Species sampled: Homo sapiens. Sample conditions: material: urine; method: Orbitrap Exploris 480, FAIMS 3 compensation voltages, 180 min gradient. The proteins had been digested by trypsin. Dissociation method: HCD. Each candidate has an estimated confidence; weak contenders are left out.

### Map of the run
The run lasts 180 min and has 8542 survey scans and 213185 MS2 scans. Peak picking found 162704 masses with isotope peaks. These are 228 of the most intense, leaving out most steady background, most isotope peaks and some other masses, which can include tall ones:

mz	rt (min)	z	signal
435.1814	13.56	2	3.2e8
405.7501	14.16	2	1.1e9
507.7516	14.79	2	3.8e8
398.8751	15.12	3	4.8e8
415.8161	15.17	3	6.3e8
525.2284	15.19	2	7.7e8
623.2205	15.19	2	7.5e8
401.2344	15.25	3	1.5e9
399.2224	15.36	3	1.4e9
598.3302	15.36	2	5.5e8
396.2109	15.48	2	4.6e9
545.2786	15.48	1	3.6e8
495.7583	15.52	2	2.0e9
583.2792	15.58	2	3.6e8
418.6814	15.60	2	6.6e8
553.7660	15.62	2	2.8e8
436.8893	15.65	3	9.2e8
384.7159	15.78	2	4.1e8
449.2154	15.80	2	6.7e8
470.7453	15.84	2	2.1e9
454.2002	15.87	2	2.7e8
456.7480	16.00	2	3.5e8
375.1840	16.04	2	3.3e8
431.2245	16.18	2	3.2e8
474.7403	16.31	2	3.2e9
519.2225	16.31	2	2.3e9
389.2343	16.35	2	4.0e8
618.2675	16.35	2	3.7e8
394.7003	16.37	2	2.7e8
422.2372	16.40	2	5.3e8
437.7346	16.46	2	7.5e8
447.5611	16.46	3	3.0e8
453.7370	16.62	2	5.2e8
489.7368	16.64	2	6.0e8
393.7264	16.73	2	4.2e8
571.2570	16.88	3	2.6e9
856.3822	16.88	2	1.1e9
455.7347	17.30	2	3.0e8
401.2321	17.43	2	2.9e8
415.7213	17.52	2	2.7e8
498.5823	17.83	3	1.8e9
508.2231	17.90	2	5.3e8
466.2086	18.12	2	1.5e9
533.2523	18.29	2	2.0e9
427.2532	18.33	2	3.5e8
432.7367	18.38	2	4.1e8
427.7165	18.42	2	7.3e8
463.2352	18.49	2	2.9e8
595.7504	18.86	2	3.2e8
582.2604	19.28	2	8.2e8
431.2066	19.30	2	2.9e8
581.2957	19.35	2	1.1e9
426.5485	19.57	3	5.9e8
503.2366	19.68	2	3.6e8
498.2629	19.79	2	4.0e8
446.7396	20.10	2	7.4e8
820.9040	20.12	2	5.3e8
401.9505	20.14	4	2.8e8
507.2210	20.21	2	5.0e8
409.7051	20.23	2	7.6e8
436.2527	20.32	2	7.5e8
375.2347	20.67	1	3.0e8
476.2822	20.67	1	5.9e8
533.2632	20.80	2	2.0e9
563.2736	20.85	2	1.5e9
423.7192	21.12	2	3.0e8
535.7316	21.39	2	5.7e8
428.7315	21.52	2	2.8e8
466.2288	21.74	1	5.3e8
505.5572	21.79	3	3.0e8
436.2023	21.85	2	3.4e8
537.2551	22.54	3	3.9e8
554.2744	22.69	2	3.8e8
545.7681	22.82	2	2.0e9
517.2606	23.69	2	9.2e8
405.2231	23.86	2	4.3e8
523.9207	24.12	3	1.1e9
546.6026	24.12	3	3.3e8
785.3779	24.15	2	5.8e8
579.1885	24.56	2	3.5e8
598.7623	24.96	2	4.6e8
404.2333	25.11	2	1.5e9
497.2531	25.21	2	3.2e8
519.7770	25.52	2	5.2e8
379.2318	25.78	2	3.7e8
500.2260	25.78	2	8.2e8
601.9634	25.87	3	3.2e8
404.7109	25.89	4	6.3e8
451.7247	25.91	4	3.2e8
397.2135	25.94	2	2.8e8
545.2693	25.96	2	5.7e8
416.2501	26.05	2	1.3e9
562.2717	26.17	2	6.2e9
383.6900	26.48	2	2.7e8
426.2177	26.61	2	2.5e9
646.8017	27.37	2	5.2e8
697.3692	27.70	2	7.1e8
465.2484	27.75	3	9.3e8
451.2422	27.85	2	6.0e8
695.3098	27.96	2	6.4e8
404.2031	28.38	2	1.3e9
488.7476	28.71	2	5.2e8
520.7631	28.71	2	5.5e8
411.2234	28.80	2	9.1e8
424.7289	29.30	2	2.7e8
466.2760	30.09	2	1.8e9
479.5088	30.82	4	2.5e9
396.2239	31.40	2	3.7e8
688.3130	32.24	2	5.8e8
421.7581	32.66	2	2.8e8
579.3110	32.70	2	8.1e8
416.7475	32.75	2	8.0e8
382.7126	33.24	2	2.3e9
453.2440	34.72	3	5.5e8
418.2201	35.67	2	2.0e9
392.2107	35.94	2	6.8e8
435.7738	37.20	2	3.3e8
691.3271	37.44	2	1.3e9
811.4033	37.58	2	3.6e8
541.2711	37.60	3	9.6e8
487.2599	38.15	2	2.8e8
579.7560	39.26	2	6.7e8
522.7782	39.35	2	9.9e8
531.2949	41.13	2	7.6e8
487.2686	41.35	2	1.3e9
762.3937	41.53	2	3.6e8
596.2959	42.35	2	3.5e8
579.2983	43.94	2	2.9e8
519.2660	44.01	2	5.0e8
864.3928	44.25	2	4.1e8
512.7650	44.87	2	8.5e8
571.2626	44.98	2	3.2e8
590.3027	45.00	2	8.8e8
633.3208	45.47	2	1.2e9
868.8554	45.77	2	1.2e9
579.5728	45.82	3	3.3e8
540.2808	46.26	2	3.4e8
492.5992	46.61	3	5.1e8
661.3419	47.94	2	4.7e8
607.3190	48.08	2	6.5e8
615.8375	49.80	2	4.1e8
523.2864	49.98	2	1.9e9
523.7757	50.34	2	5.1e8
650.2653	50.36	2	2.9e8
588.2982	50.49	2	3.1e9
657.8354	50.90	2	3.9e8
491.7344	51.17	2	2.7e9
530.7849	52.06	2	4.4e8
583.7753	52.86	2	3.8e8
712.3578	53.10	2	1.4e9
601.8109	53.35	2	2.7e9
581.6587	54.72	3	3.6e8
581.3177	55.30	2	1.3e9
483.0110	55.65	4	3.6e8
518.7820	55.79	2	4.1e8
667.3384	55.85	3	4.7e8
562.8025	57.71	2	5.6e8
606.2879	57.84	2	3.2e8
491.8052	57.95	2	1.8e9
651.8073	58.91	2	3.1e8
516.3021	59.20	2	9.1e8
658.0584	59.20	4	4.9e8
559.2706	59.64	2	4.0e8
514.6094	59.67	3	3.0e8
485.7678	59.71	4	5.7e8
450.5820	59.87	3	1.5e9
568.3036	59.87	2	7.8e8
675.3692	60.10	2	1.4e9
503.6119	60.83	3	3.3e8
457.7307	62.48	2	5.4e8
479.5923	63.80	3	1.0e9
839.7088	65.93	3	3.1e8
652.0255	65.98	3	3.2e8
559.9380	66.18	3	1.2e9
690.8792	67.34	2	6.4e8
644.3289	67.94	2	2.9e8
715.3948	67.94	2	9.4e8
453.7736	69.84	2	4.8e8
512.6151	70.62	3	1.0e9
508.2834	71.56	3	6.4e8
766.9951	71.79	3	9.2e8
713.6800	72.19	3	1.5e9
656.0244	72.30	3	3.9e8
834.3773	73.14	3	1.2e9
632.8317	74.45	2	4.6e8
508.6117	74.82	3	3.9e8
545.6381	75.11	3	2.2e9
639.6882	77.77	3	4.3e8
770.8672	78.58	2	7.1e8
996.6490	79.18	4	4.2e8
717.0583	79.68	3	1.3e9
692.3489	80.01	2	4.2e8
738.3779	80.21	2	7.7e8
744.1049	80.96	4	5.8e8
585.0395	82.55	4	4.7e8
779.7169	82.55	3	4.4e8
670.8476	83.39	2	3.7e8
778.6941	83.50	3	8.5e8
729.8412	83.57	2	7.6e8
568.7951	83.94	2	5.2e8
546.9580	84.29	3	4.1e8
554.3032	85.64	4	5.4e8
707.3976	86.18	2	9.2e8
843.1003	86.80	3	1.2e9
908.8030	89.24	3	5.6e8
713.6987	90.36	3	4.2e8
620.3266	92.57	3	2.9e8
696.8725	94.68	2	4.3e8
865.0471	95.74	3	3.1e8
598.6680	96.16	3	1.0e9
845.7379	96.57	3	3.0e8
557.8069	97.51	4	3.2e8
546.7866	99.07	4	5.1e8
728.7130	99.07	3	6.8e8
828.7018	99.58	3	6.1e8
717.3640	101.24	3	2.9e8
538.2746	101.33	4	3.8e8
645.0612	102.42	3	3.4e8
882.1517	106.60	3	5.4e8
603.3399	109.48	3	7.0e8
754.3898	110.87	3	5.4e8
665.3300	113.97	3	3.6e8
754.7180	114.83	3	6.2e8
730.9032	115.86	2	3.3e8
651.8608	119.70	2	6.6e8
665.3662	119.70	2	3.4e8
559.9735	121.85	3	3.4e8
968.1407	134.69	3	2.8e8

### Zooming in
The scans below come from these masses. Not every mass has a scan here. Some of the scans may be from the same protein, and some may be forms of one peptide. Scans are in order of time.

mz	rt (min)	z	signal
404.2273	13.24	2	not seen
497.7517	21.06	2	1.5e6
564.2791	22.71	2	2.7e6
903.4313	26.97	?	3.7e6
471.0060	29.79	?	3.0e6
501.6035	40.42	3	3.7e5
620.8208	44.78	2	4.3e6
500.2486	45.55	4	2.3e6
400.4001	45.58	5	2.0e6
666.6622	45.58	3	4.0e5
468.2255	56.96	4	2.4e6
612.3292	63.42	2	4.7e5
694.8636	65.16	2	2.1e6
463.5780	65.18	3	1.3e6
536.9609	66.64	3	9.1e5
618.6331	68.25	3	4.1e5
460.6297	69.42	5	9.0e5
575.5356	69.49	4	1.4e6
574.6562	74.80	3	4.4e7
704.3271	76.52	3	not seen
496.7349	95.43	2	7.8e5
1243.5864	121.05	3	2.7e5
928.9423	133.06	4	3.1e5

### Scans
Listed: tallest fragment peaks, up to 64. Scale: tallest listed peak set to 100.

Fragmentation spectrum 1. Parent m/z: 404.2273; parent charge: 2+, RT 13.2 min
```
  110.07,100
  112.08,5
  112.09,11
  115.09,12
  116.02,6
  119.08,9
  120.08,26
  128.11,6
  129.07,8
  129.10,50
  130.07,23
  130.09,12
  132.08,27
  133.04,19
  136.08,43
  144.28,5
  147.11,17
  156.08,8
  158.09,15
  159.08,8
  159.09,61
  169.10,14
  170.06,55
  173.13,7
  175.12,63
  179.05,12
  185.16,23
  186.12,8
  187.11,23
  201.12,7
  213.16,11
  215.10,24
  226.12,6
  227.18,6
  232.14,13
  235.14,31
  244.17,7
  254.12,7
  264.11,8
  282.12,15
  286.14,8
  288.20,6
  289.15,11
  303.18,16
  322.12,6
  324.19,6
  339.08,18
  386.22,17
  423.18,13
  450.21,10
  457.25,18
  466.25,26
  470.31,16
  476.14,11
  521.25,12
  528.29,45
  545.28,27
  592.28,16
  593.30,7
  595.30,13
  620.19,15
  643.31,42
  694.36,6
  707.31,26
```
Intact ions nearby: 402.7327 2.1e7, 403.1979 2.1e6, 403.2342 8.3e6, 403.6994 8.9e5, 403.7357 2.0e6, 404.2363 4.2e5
Match: LVEPHGR
Match confidence: fairly high, 95%
Fragment annotation: {"y1": 175.12, "y2": 232.14, "y4": 466.25, "y5": 595.30, "y6": 694.36, "b2": 213.16, "y1-NH3": 158.09, "b3-H2O": 324.19, "a2": 185.16, "imm H": 110.07, "imm R-NH3": 112.09}

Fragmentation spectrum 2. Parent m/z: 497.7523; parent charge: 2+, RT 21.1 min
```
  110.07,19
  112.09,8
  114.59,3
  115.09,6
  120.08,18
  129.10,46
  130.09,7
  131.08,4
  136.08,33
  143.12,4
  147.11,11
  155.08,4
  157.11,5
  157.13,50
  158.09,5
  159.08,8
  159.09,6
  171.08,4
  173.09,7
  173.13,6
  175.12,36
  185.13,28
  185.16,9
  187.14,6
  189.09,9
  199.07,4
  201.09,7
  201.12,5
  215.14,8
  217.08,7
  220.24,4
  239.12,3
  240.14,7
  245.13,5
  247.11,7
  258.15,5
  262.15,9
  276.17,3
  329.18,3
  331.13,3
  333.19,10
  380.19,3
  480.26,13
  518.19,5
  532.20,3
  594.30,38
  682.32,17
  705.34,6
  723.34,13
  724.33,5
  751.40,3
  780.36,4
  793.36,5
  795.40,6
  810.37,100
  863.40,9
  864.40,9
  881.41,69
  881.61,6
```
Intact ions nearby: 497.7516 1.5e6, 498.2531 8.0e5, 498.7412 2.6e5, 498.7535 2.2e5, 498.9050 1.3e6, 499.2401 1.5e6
Match: IASENFASR
Match confidence: high, 99%
Fragment annotation: {"y1": 175.12, "y2": 262.15, "y3": 333.19, "y4": 480.26, "y5": 594.30, "y6": 723.34, "y7": 810.37, "y8": 881.41, "b2": 185.13, "y1-H2O": 157.11, "y1-NH3": 158.09, "y2-NH3": 245.13, "y6-H2O": 705.34, "y7-NH3": 793.36, "y8-H2O": 863.40, "a2": 157.13, "internal AS-CO": 131.08, "internal AS": 159.08, "internal SE-CO": 189.09, "internal SE-H2O": 199.07, "internal SE": 217.08, "internal SEN": 331.13, "imm R-NH3": 112.09, "imm F": 120.08, "y8-H2O 13C": 864.40}

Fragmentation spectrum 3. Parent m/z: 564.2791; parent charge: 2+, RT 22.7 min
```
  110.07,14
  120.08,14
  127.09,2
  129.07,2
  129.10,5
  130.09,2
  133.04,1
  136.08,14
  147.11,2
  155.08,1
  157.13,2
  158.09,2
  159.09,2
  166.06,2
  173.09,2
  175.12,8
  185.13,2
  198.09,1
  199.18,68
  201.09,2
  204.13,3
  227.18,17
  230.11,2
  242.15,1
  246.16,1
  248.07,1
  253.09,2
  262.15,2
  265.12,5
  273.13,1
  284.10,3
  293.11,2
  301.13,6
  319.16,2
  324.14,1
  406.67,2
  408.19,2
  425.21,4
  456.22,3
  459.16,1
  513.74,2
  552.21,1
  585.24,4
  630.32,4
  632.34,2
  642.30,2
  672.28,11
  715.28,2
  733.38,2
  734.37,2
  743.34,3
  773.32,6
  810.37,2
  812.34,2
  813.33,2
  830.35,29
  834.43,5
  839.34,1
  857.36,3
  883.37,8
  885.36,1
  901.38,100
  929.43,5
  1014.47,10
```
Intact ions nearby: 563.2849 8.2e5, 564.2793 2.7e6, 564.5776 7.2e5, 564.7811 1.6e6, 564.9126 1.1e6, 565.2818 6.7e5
Match: IIAGTSC[+57.0215]YSR
Match confidence: high, 99%
Fragment annotation: {"y1": 175.12, "y2": 262.15, "y3": 425.21, "y4": 585.24, "y5": 672.28, "y6": 773.32, "y7": 830.35, "y8": 901.38, "y9": 1014.47, "b2": 227.18, "y1-NH3": 158.09, "y3-NH3": 408.19, "y7-H2O": 812.34, "y7-H2O++": 406.67, "y8-H2O": 883.37, "a2": 199.18, "internal AG": 129.07, "internal IA-CO": 157.13, "internal IA": 185.13, "internal AGT": 230.11, "internal IAG": 242.15, "internal SC[+57.0215]": 248.07, "imm C(cam)": 133.04, "imm Y": 136.08}

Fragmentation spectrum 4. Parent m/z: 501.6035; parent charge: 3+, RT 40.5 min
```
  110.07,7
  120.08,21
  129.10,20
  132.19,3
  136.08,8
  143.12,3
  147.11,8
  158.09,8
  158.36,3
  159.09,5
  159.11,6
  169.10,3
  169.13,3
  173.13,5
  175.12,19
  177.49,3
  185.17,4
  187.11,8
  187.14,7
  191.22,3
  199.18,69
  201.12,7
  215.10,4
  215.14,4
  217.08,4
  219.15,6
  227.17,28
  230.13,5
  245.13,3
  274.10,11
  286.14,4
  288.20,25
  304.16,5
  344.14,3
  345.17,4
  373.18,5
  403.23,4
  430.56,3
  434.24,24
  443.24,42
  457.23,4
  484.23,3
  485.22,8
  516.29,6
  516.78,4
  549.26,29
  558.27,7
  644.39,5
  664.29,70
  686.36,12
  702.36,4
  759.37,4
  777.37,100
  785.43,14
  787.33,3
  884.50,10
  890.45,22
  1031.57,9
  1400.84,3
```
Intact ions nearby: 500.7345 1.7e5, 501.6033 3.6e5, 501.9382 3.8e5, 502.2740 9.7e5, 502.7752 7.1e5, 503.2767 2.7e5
Match: VSEGVFVVKDPNGR
Match confidence: high, 99%
Fragment annotation: {"y1": 175.12, "y4": 443.24, "y5": 558.27, "y6": 686.36, "y7": 785.43, "y8": 884.50, "y9": 1031.57, "y9++": 516.29, "y13++": 702.36, "b2": 187.11, "b4": 373.18, "y1-NH3": 158.09, "y8-NH3++": 434.24, "b2-H2O": 169.10, "a2": 159.11, "internal SEG": 274.10, "internal GVF": 304.16, "internal GVFV": 403.23, "imm F": 120.08}

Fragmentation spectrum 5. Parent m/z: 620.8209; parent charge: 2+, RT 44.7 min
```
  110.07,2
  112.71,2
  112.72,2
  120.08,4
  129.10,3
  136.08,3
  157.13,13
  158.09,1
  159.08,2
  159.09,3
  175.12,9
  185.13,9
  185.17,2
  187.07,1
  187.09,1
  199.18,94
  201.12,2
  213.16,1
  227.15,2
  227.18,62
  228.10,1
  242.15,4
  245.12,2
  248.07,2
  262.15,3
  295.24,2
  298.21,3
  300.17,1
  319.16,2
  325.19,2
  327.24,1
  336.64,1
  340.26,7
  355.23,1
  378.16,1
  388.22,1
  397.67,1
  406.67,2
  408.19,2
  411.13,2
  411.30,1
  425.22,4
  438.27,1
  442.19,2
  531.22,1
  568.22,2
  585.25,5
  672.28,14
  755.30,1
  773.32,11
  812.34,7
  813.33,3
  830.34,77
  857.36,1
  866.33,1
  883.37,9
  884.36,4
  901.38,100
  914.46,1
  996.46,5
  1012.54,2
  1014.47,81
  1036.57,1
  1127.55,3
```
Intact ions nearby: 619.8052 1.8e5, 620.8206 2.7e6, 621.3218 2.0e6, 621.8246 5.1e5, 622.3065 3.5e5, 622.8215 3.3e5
Compared with scan 3, this peptide measures about 113.08 Da heavier. Shared peaks include scan 3's y2, y3, y4, y5, y6, y7, y8 and y9.
Match: LIIAGTSC[+57.0215]YSR
Match confidence: high, 99%
Fragment annotation: {"y1": 175.12, "y2": 262.15, "y3": 425.22, "y4": 585.25, "y5": 672.28, "y5++": 336.64, "y6": 773.32, "y7": 830.34, "y8": 901.38, "y9": 1014.47, "y10": 1127.55, "b2": 227.18, "b3": 340.26, "b4": 411.30, "y1-NH3": 158.09, "y2-NH3": 245.12, "y3-NH3": 408.19, "y4-NH3": 568.22, "y6-H2O": 755.30, "y6-H2O++": 378.16, "y7-H2O": 812.34, "y7-NH3": 813.33, "y7-H2O++": 406.67, "y8-H2O": 883.37, "y8-NH3": 884.36, "y8-H2O++": 442.19, "y9-H2O": 996.46, "a2": 199.18, "internal IA-CO": 157.13, "internal GT": 159.08, "internal IA": 185.13, "internal IAG": 242.15, "internal SC[+57.0215]": 248.07, "internal IIA": 298.21, "internal IIAG": 355.23, "internal SC[+57.0215]Y": 411.13, "imm Y": 136.08}

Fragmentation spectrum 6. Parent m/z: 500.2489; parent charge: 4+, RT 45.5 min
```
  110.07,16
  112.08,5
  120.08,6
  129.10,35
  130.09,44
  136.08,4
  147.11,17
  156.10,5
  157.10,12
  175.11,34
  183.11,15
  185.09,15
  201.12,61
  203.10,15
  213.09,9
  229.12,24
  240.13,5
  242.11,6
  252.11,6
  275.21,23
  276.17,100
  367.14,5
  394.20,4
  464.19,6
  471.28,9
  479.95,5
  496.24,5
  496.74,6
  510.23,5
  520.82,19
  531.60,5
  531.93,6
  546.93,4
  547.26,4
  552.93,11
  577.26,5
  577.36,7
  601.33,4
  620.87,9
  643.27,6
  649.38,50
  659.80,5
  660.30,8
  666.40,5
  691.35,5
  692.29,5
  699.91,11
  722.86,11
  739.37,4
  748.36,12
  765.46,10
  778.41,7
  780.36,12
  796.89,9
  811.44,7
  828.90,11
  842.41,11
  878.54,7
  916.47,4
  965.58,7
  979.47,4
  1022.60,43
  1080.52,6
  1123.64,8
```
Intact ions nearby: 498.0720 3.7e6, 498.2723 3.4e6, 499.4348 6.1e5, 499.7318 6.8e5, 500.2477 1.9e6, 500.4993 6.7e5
Match: LDLPDGGHLTHGFM[+15.9949]TDKK
Match confidence: high, 99%
Fragment annotation: {"y1": 147.11, "y2": 275.21, "y7": 842.41, "y8": 979.47, "y9": 1080.52, "y13++": 722.86, "y14++": 780.36, "y15++": 828.90, "y15+++": 552.93, "b2": 229.12, "y1-H2O": 129.10, "y1-NH3": 130.09, "y7-CH4SO": 778.41, "y15-CH4SO++": 796.89, "b8-H2O++": 394.20, "a2": 201.12, "internal GGH": 252.11, "internal DGGH": 367.14, "internal PDGGH": 464.19, "imm H": 110.07, "imm F": 120.08}

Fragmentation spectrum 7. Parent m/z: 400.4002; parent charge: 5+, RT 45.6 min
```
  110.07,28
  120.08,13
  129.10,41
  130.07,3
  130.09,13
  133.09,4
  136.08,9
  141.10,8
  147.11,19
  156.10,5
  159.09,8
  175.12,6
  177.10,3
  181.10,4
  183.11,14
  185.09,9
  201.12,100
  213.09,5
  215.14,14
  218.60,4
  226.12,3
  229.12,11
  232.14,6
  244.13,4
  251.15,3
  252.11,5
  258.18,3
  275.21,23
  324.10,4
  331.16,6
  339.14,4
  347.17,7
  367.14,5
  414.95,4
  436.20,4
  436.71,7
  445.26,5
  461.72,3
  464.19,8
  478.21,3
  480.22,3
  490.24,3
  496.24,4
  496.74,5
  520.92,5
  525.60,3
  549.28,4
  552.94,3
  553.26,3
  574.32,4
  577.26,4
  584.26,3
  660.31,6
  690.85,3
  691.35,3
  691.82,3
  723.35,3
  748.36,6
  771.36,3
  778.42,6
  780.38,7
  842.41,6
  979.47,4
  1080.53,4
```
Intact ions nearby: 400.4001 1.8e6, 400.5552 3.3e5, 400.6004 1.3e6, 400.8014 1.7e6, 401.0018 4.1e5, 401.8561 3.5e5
The same neutral mass as scan 6, at another charge and at about the same time. Recurring here: that scan's b2, y1, y2, y7, y8, y9, y14++ and y15+++.
Match: LDLPDGGHLTHGFM[+15.9949]TDKK
Match confidence: fairly high, 90%
Fragment annotation: {"y1": 147.11, "y2": 275.21, "y7": 842.41, "y8": 979.47, "y8++": 490.24, "y9": 1080.53, "y14++": 780.38, "y15+++": 552.94, "b2": 229.12, "y1-H2O": 129.10, "y1-NH3": 130.09, "y2-NH3": 258.18, "y5-CH4SO": 574.32, "y14-H2O++": 771.36, "a2": 201.12, "internal PD-CO": 185.09, "internal PD": 213.09, "internal LT": 215.14, "internal DK": 244.13, "internal HL": 251.15, "internal GGH": 252.11, "internal DGGH": 367.14, "internal PDGGH": 464.19, "imm H": 110.07, "imm F": 120.08}

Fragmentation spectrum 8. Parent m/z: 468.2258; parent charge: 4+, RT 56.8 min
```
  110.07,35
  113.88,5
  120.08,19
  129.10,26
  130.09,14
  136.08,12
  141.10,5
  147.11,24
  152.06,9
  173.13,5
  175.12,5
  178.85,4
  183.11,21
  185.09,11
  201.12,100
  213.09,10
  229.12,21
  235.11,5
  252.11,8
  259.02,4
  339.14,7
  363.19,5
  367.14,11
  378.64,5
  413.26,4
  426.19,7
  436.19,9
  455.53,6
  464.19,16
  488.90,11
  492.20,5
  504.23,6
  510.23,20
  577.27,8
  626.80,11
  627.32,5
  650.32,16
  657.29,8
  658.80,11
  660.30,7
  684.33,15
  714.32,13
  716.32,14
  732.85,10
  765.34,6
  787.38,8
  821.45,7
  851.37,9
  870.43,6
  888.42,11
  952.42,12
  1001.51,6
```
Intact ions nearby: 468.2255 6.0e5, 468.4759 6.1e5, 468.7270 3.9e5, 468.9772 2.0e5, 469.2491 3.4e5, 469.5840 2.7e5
Compared with scan 7, the neutral mass is about 128.09 Da lighter. Shared peaks include scan 7's b2 and y1. Moved by the same mass, divided by the ion's charge: scan 7's y7 to 714.32 (y6 here), y8 to 851.37 (y7 here), y8++ to 426.19 (y7++ here), y14++ to 716.32 (y13++ here).
Match: LDLPDGGHLTHGFM[+15.9949]TDK
Match confidence: high, 99%
Fragment annotation: {"y1": 147.11, "y3": 363.19, "y4": 510.23, "y5": 657.29, "y6": 714.32, "y7": 851.37, "y7++": 426.19, "y8": 952.42, "y12++": 658.80, "y13++": 716.32, "b2": 229.12, "y1-H2O": 129.10, "y1-NH3": 130.09, "y4-H2O": 492.20, "y8-CH4SO": 888.42, "y12-CH4SO++": 626.80, "y13-CH4SO++": 684.33, "b7-H2O": 650.32, "b8-H2O": 787.38, "b10-H2O": 1001.51, "a2": 201.12, "internal PD-CO": 185.09, "internal PD": 213.09, "internal GGH": 252.11, "internal DGGH": 367.14, "internal PDGGH": 464.19, "imm H": 110.07, "imm F": 120.08}

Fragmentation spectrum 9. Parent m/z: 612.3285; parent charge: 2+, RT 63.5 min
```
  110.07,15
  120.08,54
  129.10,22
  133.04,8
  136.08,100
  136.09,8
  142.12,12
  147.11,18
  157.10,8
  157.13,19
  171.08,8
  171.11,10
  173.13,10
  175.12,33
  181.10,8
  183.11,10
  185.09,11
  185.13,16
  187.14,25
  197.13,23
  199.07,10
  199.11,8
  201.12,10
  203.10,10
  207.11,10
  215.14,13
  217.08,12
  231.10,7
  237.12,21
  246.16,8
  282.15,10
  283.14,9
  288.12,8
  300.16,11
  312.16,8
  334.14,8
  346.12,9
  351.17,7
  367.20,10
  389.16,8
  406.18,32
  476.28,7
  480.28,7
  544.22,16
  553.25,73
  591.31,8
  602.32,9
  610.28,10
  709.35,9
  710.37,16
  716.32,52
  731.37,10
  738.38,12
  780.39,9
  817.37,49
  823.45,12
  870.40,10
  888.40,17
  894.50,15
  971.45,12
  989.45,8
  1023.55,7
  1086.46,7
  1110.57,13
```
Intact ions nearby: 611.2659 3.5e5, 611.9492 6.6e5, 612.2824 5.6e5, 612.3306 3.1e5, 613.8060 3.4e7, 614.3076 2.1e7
Match: LSEALTELGYK
Match confidence: high, 99%
Fragment annotation: {"y1": 147.11, "y3": 367.20, "y4": 480.28, "y6": 710.37, "y7": 823.45, "y8": 894.50, "y9": 1023.55, "y10": 1110.57, "b2": 201.12, "y1-H2O": 129.10, "y5-H2O": 591.31, "b2-H2O": 183.11, "b3-H2O": 312.16, "a2": 173.13, "internal ELG-H2O": 282.15, "internal SEA": 288.12, "internal ELG": 300.16, "imm Y": 136.08}

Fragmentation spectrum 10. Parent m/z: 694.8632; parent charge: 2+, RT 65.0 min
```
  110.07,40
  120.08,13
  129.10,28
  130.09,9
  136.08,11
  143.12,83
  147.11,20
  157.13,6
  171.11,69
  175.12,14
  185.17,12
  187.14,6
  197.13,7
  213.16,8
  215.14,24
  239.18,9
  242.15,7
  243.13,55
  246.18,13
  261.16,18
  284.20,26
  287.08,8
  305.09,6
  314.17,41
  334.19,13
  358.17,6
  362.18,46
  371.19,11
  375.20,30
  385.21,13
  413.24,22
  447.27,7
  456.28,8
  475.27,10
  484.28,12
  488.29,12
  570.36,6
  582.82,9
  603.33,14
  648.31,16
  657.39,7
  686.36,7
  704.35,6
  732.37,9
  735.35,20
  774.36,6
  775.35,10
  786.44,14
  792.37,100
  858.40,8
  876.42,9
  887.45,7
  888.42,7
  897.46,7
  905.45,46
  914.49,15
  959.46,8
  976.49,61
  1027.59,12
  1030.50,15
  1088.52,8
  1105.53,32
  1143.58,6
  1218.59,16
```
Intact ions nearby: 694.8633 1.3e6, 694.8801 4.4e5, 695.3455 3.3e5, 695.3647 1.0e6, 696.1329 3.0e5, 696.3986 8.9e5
Match: AVLEALGSC[+57.0215]LNNK
Match confidence: high, 99%
Fragment annotation: {"y1": 147.11, "y2": 261.16, "y3": 375.20, "y4": 488.29, "y5": 648.31, "y6": 735.35, "y7": 792.37, "y8": 905.45, "y9": 976.49, "y10": 1105.53, "b2": 171.11, "b3": 284.20, "b4": 413.24, "b5": 484.28, "y1-H2O": 129.10, "y1-NH3": 130.09, "y3-NH3": 358.17, "y7-H2O": 774.36, "y7-NH3": 775.35, "y8-H2O": 887.45, "y8-NH3": 888.42, "y9-NH3": 959.46, "a2": 143.12, "a5": 456.28, "internal VL-CO": 185.17, "internal VL": 213.16, "internal LE-CO": 215.14, "internal ALG": 242.15, "internal LE": 243.13, "internal GSC[+57.0215]-H2O": 287.08, "internal GSC[+57.0215]": 305.09, "internal LEA": 314.17, "internal EALG": 371.19}

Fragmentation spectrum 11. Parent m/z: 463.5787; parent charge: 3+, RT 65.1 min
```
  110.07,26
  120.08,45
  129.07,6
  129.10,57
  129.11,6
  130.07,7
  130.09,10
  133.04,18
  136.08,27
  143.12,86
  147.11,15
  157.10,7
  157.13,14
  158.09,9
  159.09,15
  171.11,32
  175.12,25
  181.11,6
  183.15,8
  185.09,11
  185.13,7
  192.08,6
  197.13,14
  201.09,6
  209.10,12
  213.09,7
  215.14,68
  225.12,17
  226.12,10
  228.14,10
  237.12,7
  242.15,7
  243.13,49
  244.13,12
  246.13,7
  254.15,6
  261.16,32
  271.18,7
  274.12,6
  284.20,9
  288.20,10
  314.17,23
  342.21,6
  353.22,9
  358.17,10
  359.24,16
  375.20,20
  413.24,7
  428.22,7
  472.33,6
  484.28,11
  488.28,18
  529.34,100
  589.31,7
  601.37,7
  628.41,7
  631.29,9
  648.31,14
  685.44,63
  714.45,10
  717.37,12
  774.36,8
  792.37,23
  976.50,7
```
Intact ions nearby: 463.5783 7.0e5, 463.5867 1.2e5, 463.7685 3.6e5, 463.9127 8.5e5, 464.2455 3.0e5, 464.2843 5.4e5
Same neutral mass as scan 10, in a different charge state and at about the same time. Shared peaks include that scan's b5, y1, y2, y3, y4, y5, y7 and y9.
Match: AVLEALGSC[+57.0215]LNNK
Match confidence: high, 99%
Fragment annotation: {"y1": 147.11, "y2": 261.16, "y3": 375.20, "y4": 488.28, "y5": 648.31, "y7": 792.37, "y9": 976.50, "b2": 171.11, "b3": 284.20, "b4": 413.24, "b5": 484.28, "y1-H2O": 129.10, "y1-NH3": 130.09, "y2-NH3": 244.13, "y3-NH3": 358.17, "y5-NH3": 631.29, "y7-H2O": 774.36, "a2": 143.12, "internal ALG": 242.15, "internal LEA": 314.17, "imm C(cam)": 133.04}
Another precursor seems to contribute: ELGVGIALR (2+, m/z 464.28): y1 175.12, b2 243.13, y2 288.20, y3 359.24, y4 472.33, y5 529.34, y7 685.44

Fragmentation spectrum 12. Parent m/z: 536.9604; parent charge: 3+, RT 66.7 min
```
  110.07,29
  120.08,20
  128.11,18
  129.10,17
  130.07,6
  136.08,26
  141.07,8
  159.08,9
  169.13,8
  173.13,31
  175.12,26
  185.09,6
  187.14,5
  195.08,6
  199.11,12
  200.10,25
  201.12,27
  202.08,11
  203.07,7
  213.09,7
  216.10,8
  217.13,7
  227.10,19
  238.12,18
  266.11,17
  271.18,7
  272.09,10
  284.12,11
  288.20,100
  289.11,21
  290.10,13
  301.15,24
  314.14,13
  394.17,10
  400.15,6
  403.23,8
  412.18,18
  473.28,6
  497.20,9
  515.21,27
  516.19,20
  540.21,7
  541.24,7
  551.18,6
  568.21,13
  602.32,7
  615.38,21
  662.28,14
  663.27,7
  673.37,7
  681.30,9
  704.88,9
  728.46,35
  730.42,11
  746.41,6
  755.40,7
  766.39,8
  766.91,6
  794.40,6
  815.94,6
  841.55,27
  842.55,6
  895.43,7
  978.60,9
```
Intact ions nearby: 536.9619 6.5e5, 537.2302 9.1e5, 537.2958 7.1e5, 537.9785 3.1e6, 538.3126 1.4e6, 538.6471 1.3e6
Match: VTGGSDNHLILVDLR
Match confidence: high, 99%
Fragment annotation: {"y1": 175.12, "y2": 288.20, "y3": 403.23, "y5": 615.38, "y6": 728.46, "y7": 841.55, "y8": 978.60, "y13++": 704.88, "y14++": 755.40, "b2": 201.12, "y2-NH3": 271.18, "a2": 173.13, "internal GGS": 202.08, "internal TGG": 216.10, "imm H": 110.07}

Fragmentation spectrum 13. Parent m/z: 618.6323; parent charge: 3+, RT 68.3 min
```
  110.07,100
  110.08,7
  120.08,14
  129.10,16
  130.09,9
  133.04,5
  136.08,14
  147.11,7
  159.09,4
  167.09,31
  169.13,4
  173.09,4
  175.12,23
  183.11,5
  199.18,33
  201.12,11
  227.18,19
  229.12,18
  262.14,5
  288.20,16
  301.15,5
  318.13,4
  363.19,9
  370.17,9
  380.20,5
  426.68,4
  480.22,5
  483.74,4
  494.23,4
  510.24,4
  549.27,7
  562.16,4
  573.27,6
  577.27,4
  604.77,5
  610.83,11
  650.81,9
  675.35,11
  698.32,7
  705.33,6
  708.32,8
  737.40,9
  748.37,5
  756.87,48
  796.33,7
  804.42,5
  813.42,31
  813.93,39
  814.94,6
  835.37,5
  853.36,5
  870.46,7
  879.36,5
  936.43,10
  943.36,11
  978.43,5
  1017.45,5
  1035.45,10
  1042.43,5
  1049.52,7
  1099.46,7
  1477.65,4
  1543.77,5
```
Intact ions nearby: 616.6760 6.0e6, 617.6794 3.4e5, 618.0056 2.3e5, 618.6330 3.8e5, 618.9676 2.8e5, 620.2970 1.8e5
Against scan 8, the neutral mass is about 16.00 Da lighter. The peaks in common include scan 8's b2, y1 and y3. Shifted by that mass, divided by the ion's charge: that scan's y4 to 494.23, y6 to 698.32, y7 to 835.37, y8 to 936.43, y12++ to 650.81.
Match: LDLPDGGHLTHGFMTDK
Match confidence: high, 99%
Fragment annotation: {"y1": 147.11, "y2": 262.14, "y3": 363.19, "y4": 494.23, "y6": 698.32, "y7": 835.37, "y8": 936.43, "y9": 1049.52, "y12++": 650.81, "y13++": 708.32, "b2": 229.12, "y1-H2O": 129.10, "y1-NH3": 130.09, "y3-H2O++": 173.09, "a2": 201.12, "internal PDGGHL": 577.27, "imm H": 110.07, "imm F": 120.08}

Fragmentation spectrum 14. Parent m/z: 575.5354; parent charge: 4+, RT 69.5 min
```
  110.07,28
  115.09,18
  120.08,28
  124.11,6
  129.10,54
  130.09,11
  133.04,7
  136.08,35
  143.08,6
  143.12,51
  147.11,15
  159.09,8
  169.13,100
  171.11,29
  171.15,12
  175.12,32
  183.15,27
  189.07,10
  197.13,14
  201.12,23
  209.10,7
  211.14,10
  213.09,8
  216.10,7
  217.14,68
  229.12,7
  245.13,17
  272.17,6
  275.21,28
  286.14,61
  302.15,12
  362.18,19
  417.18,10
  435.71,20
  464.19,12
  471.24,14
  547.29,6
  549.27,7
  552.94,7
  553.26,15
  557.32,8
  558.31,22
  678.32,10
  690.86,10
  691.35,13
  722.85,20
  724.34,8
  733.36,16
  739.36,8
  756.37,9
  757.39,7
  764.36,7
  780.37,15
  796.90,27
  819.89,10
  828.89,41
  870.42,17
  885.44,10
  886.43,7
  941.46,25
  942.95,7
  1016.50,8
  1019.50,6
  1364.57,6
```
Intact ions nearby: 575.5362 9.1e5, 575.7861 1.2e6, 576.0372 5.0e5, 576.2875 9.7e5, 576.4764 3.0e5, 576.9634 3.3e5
Compared with scan 6, the neutral mass is about 301.15 Da heavier. Recurring here: that scan's y1, y2, y13++, y14++, y15++ and y15+++.
Match: IMGLDLPDGGHLTHGFM[+15.9949]TDKK
Match confidence: fairly high, 90%
Fragment annotation: {"y1": 147.11, "y2": 275.21, "y13++": 722.85, "y14++": 780.37, "y15++": 828.89, "y15+++": 552.94, "y16++": 885.44, "y17++": 942.95, "b2": 245.13, "b3": 302.15, "y1-H2O": 129.10, "y1-NH3": 130.09, "y13-CH4SO++": 690.86, "y15-CH4SO++": 796.90, "y15-H2O++": 819.89, "y19-NH3++": 1019.50, "a2": 217.14, "internal GLD": 286.14, "internal MGLD": 417.18, "internal PDGGH": 464.19, "imm H": 110.07, "imm F": 120.08}

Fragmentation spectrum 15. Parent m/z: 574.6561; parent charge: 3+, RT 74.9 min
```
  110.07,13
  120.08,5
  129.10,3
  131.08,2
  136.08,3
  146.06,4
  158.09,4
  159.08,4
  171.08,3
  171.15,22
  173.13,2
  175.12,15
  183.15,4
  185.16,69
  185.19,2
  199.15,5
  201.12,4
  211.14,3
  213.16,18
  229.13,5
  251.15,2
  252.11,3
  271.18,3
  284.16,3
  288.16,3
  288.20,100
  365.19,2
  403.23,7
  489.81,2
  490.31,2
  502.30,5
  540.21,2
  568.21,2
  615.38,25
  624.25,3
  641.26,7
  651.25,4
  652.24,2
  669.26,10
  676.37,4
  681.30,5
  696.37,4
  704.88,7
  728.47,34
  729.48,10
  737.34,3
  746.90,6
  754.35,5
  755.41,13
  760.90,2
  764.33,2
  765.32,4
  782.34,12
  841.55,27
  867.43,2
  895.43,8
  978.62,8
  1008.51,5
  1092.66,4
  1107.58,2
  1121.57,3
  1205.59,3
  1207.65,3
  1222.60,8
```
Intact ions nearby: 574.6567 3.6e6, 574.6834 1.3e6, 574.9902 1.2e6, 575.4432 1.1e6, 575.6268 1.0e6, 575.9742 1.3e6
Against scan 12, this peptide measures about 113.09 Da heavier. Recurring here: scan 12's y2, y3, y5, y6, y7, y8, y13++ and y14++.
Match: IVTGGSDNHLILVDLR
Match confidence: high, 99%
Fragment annotation: {"y1": 175.12, "y2": 288.20, "y3": 403.23, "y4": 502.30, "y5": 615.38, "y6": 728.47, "y7": 841.55, "y8": 978.62, "y8++": 489.81, "y9": 1092.66, "y12++": 676.37, "y13++": 704.88, "y14++": 755.41, "b2": 213.16, "b11": 1107.58, "y1-NH3": 158.09, "y2-NH3": 271.18, "y13-NH3++": 696.37, "a2": 185.16, "internal TG-CO": 131.08, "internal TG": 159.08, "internal VT-CO": 173.13, "internal VT": 201.12, "internal HL": 251.15, "internal NH": 252.11, "internal NHL": 365.19, "imm H": 110.07, "y8++ 13C": 490.31}

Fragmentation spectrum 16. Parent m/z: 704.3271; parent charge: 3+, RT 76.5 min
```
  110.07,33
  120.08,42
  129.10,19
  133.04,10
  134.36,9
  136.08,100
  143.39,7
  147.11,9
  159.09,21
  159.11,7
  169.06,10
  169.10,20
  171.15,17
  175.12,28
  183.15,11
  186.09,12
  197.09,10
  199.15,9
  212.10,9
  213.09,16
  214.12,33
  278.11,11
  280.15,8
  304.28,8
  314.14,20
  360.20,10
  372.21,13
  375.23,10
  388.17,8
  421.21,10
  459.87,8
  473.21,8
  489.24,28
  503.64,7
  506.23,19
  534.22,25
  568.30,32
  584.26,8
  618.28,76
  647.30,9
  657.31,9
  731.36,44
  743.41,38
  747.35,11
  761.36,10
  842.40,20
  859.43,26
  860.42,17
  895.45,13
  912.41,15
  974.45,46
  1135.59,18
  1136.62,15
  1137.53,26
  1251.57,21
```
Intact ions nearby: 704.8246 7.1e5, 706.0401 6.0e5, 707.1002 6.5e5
Match: VNPDTGYINYDQLEENAR
Match confidence: high, 99%
Fragment annotation: {"y1": 175.12, "y3": 360.20, "y4": 489.24, "y5": 618.28, "y6": 731.36, "y7": 859.43, "y10": 1251.57, "b2": 214.12, "b6": 584.26, "b8": 860.42, "b9": 974.45, "b10": 1137.53, "y7-H2O++": 421.21, "b2-NH3": 197.09, "b8-H2O": 842.40, "internal NA": 186.09, "internal NP": 212.10, "internal PD": 213.09, "internal NY": 278.11, "internal PDT": 314.14, "internal INYD": 506.23, "internal PDTGY": 534.22, "imm Y": 136.08}

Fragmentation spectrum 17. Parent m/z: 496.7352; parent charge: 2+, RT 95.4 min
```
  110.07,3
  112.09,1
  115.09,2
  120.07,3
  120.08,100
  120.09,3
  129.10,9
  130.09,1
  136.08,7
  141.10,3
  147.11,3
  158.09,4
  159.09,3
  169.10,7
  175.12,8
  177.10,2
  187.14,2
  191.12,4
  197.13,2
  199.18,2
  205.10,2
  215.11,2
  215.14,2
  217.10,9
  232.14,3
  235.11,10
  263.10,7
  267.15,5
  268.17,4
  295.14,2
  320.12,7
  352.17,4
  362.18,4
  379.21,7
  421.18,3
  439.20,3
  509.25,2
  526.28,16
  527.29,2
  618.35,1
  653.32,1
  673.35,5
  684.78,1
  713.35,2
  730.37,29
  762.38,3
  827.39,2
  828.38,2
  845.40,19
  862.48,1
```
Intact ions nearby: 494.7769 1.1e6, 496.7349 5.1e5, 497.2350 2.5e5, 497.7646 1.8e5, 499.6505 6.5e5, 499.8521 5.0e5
Match: FDGFFFGR
Match confidence: high, 99%
Fragment annotation: {"y1": 175.12, "y2": 232.14, "y3": 379.21, "y4": 526.28, "y5": 673.35, "y6": 730.37, "y7": 845.40, "b2": 263.10, "b3": 320.12, "y1-NH3": 158.09, "y2-NH3": 215.11, "y3-NH3": 362.18, "y4-NH3": 509.25, "y6-NH3": 713.35, "y7-NH3": 828.38, "a2": 235.11, "internal GF-CO": 177.10, "internal GF": 205.10, "internal FF-CO": 267.15, "internal FF": 295.14, "internal GFF": 352.17, "imm R-NH3": 112.09, "imm F": 120.08}

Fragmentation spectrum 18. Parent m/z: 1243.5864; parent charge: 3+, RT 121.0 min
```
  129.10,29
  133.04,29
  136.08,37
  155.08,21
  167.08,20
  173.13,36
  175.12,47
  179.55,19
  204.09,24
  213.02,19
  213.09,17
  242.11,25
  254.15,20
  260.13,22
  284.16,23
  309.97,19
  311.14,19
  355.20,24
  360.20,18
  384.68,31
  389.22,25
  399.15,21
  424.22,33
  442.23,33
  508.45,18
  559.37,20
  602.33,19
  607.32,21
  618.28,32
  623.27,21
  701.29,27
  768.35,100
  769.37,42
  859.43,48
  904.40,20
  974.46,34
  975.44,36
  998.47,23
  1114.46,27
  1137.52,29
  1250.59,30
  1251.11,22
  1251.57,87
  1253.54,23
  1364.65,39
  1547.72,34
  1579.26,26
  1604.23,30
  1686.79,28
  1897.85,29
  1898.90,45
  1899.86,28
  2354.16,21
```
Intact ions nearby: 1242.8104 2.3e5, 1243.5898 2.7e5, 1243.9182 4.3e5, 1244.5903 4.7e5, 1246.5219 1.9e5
Compared with scan 16, the neutral mass is about 1617.78 Da heavier. Shared peaks include scan 16's y1, y3, y5, y7 and y10.
Match: ISATSIFFESM[+15.9949]PYKVNPDTGYINYDQLEENAR
Match confidence: fairly high, 90%
Fragment annotation: {"y1": 175.12, "y3": 360.20, "y5": 618.28, "y7": 859.43, "y8": 974.46, "y9": 1137.52, "y10": 1251.57, "y11": 1364.65, "y16": 1897.85, "b3-H2O": 254.15, "b4-H2O": 355.20, "b5-H2O": 442.23, "b27-NH3++": 1547.72, "a2": 173.13, "internal SAT-H2O": 242.11, "internal SAT": 260.13, "internal PYKVN": 602.33, "imm Y": 136.08}

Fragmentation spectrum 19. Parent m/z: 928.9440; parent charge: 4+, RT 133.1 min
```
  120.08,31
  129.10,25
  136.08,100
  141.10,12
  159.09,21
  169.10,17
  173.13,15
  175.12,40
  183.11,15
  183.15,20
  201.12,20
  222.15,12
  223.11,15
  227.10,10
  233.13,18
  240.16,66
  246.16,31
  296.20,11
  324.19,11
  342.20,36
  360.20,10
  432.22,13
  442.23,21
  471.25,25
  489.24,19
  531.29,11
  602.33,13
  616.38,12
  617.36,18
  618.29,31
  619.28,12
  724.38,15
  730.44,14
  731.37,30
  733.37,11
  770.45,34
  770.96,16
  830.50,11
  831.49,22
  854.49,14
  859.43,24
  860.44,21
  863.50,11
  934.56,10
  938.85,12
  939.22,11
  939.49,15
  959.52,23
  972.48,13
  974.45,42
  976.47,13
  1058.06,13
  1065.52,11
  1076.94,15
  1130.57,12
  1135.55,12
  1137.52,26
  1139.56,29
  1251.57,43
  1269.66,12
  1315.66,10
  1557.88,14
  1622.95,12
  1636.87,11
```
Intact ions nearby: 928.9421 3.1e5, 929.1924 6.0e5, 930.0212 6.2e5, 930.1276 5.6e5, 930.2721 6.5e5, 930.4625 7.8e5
Relative to scan 18, the neutral mass is about 15.99 Da lighter. The peaks in common include scan 18's y1, y3, y5, y7, y8, y9 and y10.
Match: ISATSIFFESMPYKVNPDTGYINYDQLEENAR
Match confidence: fairly high, 90%
Fragment annotation: {"y1": 175.12, "y2": 246.16, "y3": 360.20, "y4": 489.24, "y5": 618.29, "y6": 731.37, "y7": 859.43, "y8": 974.45, "y9": 1137.52, "y10": 1251.57, "b2": 201.12, "b2-H2O": 183.11, "b5-H2O": 442.23, "b10-H2O": 1065.52, "a2": 173.13, "internal PYKVN": 602.33, "imm F": 120.08, "imm Y": 136.08}

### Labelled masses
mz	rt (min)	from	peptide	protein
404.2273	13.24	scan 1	LVEPHGR	SHMT1
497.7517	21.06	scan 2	IASENFASR	SHMT1
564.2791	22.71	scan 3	IIAGTSC[+57.0215]YSR	SHMT1
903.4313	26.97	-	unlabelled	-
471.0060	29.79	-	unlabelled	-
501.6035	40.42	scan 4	VSEGVFVVKDPNGR	MAN2B1
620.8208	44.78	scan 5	LIIAGTSC[+57.0215]YSR	SHMT1
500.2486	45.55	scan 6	LDLPDGGHLTHGFM[+15.9949]TDKK	SHMT1
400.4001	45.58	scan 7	LDLPDGGHLTHGFM[+15.9949]TDKK	SHMT1
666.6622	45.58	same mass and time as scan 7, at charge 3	LDLPDGGHLTHGFM[+15.9949]TDKK	SHMT1
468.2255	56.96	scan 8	LDLPDGGHLTHGFM[+15.9949]TDK	SHMT1
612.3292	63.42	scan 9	LSEALTELGYK	SHMT1
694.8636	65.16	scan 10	AVLEALGSC[+57.0215]LNNK	SHMT1
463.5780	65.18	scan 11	AVLEALGSC[+57.0215]LNNK	SHMT1
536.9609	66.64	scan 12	VTGGSDNHLILVDLR	SHMT1
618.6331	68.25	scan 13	LDLPDGGHLTHGFMTDK	SHMT1
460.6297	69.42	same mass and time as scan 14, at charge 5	IMGLDLPDGGHLTHGFM[+15.9949]TDKK	SHMT1
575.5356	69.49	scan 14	IMGLDLPDGGHLTHGFM[+15.9949]TDKK	SHMT1
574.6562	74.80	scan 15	IVTGGSDNHLILVDLR	SHMT1
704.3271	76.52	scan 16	VNPDTGYINYDQLEENAR	SHMT1
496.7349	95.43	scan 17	FDGFFFGR	MAN2B1
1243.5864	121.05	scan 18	ISATSIFFESM[+15.9949]PYKVNPDTGYINYDQLEENAR	SHMT1
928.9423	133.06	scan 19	ISATSIFFESMPYKVNPDTGYINYDQLEENAR	SHMT1

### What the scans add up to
- Scans 1, 2, 3, 5, 6, 7, 8, 9, 10, 11, 12, 13, 14, 15, 16, 18 and 19: 13 peptides of Serine hydroxymethyltransferase, cytosolic (SHMT1, P34896). These scans cover residues 51-72, 131-158, 160-191, 197-207 and 338-364 of its 483 residues.
- Scans 4 and 17: 2 peptides of Lysosomal alpha-mannosidase (MAN2B1, O00754). These scans cover residues 213-220 and 530-543 of its 1011 residues.